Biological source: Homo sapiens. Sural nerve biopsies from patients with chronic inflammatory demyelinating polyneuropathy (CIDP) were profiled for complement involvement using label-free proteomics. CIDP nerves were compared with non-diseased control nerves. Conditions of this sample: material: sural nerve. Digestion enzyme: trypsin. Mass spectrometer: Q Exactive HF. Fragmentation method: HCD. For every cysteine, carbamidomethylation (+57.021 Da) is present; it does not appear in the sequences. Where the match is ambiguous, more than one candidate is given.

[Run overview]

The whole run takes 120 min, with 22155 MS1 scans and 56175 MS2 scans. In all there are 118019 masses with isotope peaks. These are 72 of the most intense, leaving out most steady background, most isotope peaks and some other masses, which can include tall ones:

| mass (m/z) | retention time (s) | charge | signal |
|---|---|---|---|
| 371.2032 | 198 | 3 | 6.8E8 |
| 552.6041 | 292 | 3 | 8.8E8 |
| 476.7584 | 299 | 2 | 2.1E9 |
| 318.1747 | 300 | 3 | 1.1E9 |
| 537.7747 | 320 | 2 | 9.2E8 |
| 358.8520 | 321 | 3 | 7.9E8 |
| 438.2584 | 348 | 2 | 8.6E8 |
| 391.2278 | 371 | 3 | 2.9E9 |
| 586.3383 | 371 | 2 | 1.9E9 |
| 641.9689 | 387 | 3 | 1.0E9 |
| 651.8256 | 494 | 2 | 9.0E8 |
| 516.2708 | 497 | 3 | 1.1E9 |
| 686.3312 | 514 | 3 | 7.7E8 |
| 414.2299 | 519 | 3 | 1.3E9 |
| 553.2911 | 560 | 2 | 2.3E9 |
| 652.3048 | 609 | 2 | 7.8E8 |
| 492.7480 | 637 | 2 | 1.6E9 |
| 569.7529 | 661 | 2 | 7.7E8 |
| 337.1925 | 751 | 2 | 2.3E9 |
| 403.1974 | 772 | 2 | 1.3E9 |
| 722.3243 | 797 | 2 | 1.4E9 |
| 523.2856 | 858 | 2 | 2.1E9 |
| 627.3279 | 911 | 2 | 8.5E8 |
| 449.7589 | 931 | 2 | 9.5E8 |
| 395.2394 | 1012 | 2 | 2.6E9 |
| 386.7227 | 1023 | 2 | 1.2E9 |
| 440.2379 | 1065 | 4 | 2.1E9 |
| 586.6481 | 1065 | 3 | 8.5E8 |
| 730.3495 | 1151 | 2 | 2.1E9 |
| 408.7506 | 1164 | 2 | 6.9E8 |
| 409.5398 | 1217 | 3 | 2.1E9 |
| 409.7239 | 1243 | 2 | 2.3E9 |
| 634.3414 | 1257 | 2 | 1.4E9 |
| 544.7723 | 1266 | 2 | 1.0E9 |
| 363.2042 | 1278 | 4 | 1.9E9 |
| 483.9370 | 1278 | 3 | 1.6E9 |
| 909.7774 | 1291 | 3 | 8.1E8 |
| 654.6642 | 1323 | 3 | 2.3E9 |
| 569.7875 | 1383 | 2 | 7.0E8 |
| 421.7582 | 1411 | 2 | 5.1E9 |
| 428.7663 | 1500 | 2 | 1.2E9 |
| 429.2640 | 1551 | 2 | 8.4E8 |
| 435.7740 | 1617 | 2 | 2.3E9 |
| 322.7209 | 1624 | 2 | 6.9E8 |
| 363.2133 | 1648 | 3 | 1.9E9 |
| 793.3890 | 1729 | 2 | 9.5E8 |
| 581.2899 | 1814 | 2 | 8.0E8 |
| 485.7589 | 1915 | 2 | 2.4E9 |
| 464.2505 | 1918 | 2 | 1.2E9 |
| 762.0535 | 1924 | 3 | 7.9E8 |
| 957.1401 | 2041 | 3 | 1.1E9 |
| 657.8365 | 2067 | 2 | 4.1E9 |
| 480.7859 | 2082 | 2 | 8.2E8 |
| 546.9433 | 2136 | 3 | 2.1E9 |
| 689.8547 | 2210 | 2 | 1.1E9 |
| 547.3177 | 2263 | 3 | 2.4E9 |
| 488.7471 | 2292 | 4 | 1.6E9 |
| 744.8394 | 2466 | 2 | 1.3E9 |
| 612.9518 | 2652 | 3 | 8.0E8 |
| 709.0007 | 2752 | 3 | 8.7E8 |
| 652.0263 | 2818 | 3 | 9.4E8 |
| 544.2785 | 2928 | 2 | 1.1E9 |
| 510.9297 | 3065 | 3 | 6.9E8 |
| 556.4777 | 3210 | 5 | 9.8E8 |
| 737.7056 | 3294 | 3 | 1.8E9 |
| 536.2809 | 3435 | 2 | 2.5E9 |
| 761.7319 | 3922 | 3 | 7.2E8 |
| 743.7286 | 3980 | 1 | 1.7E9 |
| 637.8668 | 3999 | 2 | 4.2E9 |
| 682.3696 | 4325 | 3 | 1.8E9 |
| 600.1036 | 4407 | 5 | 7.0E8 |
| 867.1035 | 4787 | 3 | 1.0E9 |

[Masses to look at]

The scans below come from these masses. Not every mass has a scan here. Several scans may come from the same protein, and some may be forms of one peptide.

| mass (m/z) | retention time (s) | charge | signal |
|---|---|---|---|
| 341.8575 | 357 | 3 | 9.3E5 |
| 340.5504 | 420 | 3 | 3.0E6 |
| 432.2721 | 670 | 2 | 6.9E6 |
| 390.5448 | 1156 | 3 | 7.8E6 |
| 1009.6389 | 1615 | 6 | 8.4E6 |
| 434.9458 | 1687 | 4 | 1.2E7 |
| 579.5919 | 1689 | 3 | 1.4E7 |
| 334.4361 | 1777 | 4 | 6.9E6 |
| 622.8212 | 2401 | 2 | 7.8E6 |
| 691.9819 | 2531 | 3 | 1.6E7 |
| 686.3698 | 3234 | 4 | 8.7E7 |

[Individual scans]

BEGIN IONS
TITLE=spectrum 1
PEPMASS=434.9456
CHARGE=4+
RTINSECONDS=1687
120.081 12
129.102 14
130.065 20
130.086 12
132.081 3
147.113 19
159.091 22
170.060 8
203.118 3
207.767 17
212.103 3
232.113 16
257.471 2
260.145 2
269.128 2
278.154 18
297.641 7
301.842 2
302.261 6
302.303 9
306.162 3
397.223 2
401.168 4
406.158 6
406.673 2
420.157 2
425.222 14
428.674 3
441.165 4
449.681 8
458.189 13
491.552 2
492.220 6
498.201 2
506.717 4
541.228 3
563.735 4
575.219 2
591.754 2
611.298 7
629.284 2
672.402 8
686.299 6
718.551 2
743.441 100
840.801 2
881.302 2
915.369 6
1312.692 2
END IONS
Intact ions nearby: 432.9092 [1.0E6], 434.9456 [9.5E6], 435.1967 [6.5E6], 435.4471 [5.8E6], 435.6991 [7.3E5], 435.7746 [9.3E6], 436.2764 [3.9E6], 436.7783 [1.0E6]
Sequences that fit: {"NDGHYRGDPNWFMK": "fairly high"}
Protein: Transgelin (TAGLN, Q01995)
Peak identities:
120.081 imm F
129.102 y1-18
130.086 y1-17
147.113 y1
159.091 imm W
260.145 y2-18
278.154 y2
297.641 y4-17^2
425.222 y3
449.681 b8-17^2
458.189 b8^2
492.220 internal YRGD
498.201 b9-17^2
506.717 b9^2
563.735 b10^2
611.298 y4
915.369 b8

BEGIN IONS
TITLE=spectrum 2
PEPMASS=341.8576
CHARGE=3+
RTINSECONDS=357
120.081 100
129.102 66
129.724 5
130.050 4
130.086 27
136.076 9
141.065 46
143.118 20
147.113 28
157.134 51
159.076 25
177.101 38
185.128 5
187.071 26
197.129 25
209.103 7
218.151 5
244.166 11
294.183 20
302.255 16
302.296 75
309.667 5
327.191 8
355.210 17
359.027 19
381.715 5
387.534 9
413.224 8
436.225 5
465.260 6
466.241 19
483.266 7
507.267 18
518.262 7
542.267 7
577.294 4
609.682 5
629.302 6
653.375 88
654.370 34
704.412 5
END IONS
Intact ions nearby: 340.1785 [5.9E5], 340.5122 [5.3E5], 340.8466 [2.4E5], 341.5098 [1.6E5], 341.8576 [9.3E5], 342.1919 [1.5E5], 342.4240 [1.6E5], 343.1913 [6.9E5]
Sequences that fit: {"ADAIGIQHAK": "high"}
Protein: Nebulin (NEB, P20929)
Peak identities:
129.102 y1-18
130.086 y1-17
147.113 y1
159.076 a2
187.071 b2
218.151 y2
327.191 y6^2
355.210 y3
465.260 y4-18
466.241 y4-17
483.266 y4
653.375 y6

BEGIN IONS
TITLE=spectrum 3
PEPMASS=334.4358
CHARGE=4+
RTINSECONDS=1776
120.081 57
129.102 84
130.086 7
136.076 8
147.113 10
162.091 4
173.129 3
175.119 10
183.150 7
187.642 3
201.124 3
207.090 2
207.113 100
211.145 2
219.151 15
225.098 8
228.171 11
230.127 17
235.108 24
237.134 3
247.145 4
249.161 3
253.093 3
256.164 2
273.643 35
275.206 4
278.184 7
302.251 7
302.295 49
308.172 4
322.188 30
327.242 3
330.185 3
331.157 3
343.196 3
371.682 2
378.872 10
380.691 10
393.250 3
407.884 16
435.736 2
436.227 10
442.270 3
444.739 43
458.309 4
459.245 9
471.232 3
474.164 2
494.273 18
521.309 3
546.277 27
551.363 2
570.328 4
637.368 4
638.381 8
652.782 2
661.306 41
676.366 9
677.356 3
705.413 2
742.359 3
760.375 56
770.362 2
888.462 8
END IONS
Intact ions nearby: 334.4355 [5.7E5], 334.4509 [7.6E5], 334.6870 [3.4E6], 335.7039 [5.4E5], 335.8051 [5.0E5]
Sequences that fit: {"LSFVKVDSHFR": "high"}
Protein: Alpha-2-macroglobulin (A2M, P01023)
Peak identities:
120.081 imm F
173.129 a2
175.119 y1
201.124 b2
207.113 internal SF-28
219.151 internal FV-28
225.098 internal SH
228.171 internal VK
230.127 y3^2
235.108 internal SF
247.145 internal FV
273.643 y4^2
322.188 y2
327.242 internal VKV
331.157 y5^2
343.196 internal KVD
371.682 y6-18^2
378.872 y9^3
380.691 y6^2
407.884 y10^3
435.736 y7-18^2
436.227 y7-17^2
444.739 y7^2
459.245 y3
494.273 y8^2
546.277 y4
661.306 y5
742.359 y6-18
760.375 y6
888.462 y7

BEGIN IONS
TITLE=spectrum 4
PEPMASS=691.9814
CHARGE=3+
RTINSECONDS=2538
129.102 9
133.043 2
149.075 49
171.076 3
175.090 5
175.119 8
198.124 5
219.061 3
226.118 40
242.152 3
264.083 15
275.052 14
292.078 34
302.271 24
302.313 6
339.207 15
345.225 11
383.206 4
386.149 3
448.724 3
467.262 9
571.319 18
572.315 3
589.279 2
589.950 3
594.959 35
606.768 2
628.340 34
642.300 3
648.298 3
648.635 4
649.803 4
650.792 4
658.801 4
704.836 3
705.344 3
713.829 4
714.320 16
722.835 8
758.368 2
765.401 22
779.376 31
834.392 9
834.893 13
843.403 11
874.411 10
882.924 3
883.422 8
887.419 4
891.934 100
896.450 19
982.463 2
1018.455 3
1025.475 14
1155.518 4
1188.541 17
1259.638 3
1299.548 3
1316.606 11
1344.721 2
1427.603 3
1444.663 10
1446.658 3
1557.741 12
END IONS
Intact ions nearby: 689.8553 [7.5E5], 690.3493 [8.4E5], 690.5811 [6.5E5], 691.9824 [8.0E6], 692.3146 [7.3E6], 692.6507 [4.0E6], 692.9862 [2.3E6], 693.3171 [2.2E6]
Sequences that fit: {"MCPQLQQYEMHGPEGLR": "high"}
Protein: Alpha-2-macroglobulin (A2M, P01023)
Peak identities:
133.043 imm C(cam)
175.119 y1
198.124 internal PQ-28
226.118 internal PQ
242.152 internal QL
264.083 a2
292.078 b2
345.225 y3
383.206 y7^2
386.149 internal CPQ
448.724 y8^2
467.262 internal PQLQ
571.319 y5
594.959 y15^3
628.340 y6
648.298 y16^3
648.635 y16^3 13C
649.803 y11-18^2
658.801 y11^2
713.829 y12-18^2
714.320 y12-17^2
722.835 y12^2
765.401 y7
779.376 y13^2
834.392 y14-18^2
834.893 y14-17^2
843.403 y14^2
882.924 y15-18^2
883.422 y15-17^2
891.934 y15^2
896.450 y8
1025.475 y9
1188.541 y10
1316.606 y11
1444.663 y12
1557.741 y13

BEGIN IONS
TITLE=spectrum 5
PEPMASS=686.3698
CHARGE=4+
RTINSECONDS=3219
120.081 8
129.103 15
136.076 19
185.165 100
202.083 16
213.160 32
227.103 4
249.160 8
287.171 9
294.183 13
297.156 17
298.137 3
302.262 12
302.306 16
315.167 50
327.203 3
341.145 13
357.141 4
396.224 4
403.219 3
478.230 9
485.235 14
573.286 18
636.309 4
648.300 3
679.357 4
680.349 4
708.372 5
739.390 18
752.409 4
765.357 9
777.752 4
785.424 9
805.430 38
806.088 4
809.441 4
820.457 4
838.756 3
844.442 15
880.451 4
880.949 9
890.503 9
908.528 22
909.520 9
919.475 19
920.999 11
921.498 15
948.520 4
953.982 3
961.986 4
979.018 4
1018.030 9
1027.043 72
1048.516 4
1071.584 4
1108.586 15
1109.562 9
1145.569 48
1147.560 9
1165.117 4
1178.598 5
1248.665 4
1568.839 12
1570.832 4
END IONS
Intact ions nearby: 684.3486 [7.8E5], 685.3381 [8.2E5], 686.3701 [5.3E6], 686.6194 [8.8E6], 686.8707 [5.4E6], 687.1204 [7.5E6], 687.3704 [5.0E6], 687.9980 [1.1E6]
Sequences that fit: {"LVNSLYPDGSKPVKVPENPPSMVFK": "high"}
Protein: Transgelin (TAGLN, Q01995)
Peak identities:
120.081 imm F
129.103 y1-18
136.076 imm Y
185.165 a2
202.083 internal NS
213.160 b2
227.103 internal PE
294.183 y2
297.156 y5-18^2
315.167 internal NSL
327.203 b3
341.145 internal PEN
357.141 internal PDGS
396.224 b4-18
403.219 y7^2
478.230 internal NSLY
485.235 internal PDGSK
573.286 y10^2
708.372 y6
739.390 y20^3
805.430 y7
806.088 y22^3
919.475 y8
920.999 y17^2
921.498 y17^2 13C
1018.030 b19^2
1027.043 y19^2
1048.516 y9
1108.586 y20^2
1145.569 y10
1165.117 y21^2
1568.839 y14

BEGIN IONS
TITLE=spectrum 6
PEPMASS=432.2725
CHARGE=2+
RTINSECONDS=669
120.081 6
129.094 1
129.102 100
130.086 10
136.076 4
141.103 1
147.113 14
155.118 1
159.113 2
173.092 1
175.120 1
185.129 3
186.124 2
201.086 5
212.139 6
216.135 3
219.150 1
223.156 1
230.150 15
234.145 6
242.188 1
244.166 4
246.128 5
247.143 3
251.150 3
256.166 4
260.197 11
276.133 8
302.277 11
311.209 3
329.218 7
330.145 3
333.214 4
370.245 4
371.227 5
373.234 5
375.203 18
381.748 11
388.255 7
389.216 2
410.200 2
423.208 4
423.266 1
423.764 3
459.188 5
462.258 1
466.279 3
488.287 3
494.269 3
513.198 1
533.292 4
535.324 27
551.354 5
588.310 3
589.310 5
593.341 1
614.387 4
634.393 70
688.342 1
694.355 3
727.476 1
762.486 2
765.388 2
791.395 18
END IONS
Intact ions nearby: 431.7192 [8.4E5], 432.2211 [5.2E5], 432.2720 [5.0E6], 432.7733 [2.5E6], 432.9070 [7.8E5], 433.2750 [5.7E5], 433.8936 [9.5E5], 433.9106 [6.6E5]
Sequences that fit: {"TKVFQLK": "high"}
Protein: Alpha-2-macroglobulin (A2M, P01023)
Peak identities:
120.081 imm F
129.102 y1-18
130.086 y1-17
147.113 y1
212.139 b2-18
219.150 internal VF-28
230.150 b2
242.188 y2-18
247.143 internal VF
260.197 y2
276.133 internal FQ
311.209 b3-18
329.218 b3
370.245 y3-18
371.227 y3-17
373.234 y6-17^2
375.203 internal VFQ
381.748 y6^2
388.255 y3
389.216 internal FQL
423.266 prec-18^2
488.287 internal VFQL
535.324 y4
634.393 y5
762.486 y6

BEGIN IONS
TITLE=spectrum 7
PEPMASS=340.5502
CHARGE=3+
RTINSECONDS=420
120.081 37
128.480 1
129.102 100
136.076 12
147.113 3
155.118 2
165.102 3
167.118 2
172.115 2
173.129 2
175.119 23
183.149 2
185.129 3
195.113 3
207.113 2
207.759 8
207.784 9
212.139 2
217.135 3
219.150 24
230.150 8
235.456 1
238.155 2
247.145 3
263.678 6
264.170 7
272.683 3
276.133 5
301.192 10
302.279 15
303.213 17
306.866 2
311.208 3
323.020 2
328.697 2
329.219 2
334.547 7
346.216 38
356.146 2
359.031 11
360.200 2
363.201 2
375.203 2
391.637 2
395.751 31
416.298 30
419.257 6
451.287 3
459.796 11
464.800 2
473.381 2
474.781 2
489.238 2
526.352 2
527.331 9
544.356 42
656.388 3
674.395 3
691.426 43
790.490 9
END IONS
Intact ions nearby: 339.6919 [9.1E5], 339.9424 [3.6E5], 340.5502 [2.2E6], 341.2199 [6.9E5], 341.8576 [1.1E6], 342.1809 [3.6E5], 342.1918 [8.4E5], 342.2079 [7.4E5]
Relative to scan 6, this peptide measures about 156.10 Da heavier. The peaks in common include scan 6's b2 and b3. Shifted by that mass: scan 6's y1 to 303.213 (y2 here), y2 to 416.298 (y3 here), y3 to 544.356 (y4 here), y4 to 691.426 (y5 here), y5 to 790.490 (y6 here).
Sequences that fit: {"TKVFQLKR": "high"}
Protein: Alpha-2-macroglobulin (A2M, P01023)
Peak identities:
120.081 imm F
175.119 y1
212.139 b2-18
219.150 internal VF-28
230.150 b2
247.145 internal VF
264.170 y4-17^2
272.683 y4^2
276.133 internal FQ
303.213 y2
306.866 y7^3
311.208 b3-18
329.219 b3
334.547 prec-18^3
346.216 y5^2
375.203 internal VFQ
395.751 y6^2
416.298 y3
451.287 y7-17^2
459.796 y7^2
527.331 y4-17
544.356 y4
674.395 y5-17
691.426 y5
790.490 y6

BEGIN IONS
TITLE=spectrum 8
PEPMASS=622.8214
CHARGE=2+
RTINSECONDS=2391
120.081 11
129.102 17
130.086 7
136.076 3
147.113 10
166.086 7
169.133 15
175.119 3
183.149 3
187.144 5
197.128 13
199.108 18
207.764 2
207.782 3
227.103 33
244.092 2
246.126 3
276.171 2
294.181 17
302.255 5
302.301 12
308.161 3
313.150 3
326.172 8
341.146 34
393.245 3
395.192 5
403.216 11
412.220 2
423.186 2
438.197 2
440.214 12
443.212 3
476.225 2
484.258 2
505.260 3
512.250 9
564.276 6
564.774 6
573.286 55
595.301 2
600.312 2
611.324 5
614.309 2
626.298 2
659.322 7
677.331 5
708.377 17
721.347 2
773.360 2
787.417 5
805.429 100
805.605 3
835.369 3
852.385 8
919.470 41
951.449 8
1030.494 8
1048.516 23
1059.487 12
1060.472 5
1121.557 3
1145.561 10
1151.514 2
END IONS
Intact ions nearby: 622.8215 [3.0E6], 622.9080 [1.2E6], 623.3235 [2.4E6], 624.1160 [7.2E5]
Against scan 5, the neutral mass is about 1497.82 Da lighter. Recurring here: that scan's y2, y6, y7, y7^2, y8, y9, y10 and y10^2.
Sequences that fit: {"VPENPPSMVFK": "high"}
Protein: Transgelin (TAGLN, Q01995)
Peak identities:
120.081 imm F
129.102 y1-18
130.086 y1-17
147.113 y1
169.133 a2
197.128 b2
199.108 internal PE-28
227.103 internal PE
244.092 internal EN
276.171 y2-18
294.181 y2
308.161 b3-18
326.172 b3
341.146 internal PEN
393.245 y3
403.216 y7^2
412.220 a4
423.186 b4-17
438.197 internal PENP
440.214 b4
512.250 internal PPSMV
564.276 y10-18^2
564.774 y10-17^2
573.286 y10^2
611.324 y5
614.309 prec-17^2
659.322 internal PPSMVF
708.377 y6
721.347 b7
787.417 y7-18
805.429 y7
835.369 b8-17
852.385 b8
919.470 y8
951.449 b9
1030.494 y9-18
1048.516 y9
1145.561 y10

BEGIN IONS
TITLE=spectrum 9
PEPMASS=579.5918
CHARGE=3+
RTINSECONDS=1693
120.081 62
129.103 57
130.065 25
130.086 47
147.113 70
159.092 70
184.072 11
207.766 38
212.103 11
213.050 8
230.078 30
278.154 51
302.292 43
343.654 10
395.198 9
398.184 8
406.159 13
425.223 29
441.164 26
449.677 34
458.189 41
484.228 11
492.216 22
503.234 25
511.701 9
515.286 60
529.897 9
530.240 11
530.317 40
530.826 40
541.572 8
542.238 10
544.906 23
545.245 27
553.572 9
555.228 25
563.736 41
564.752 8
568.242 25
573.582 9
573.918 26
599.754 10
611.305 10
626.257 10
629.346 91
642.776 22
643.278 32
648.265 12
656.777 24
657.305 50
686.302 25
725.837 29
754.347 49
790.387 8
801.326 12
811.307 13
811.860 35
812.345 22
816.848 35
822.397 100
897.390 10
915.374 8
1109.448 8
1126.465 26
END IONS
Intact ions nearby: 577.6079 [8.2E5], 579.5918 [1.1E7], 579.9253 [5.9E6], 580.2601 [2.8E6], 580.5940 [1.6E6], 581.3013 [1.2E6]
Same neutral mass as scan 1, in a different charge state and at about the same time. Shared peaks include scan 1's b8, b8^2, b10^2, y1, y2, y3 and y4.
Sequences that fit: {"NDGHYRGDPNWFMK": "high"}
Protein: Transgelin (TAGLN, Q01995)
Peak identities:
120.081 imm F
129.103 y1-18
130.086 y1-17
147.113 y1
159.092 imm W
212.103 internal PN
213.050 b2-17
230.078 b2
278.154 y2
398.184 internal PNW
425.223 y3
449.677 b8-17^2
458.189 b8^2
484.228 y11^3
492.216 internal YRGD
503.234 y12^3
555.228 b10-17^2
563.736 b10^2
573.582 prec-18^3
573.918 prec-17^3
611.305 y4
648.265 b11-17^2
656.777 b11^2
657.305 y10^2
725.837 y11^2
754.347 y12^2
811.860 y13^2
822.397 y6
915.374 b8
1109.448 b10-17
1126.465 b10

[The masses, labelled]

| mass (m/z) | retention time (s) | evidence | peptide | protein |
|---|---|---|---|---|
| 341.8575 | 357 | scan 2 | ADAIGIQHAK | NEB |
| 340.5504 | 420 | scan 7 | TKVFQLKR | A2M |
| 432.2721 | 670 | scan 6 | TKVFQLK | A2M |
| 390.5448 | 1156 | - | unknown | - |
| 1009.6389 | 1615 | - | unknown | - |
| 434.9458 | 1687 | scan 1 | NDGHYRGDPNWFMK | TAGLN |
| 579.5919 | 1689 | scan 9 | NDGHYRGDPNWFMK | TAGLN |
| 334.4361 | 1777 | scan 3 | LSFVKVDSHFR | A2M |
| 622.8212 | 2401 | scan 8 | VPENPPSMVFK | TAGLN |
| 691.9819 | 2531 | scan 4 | MCPQLQQYEMHGPEGLR | A2M |
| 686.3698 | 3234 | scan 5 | LVNSLYPDGSKPVKVPENPPSMVFK | TAGLN |

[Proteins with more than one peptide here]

- Scans 1, 5, 8 and 9: 3 peptides of Transgelin (TAGLN, Q01995). These scans cover residues 65-89 and 141-154 of its 201 residues.
- Scans 3, 4, 6 and 7: 4 peptides of Alpha-2-macroglobulin (A2M, P01023). These scans cover residues 306-313, 350-360 and 688-704 of its 1474 residues.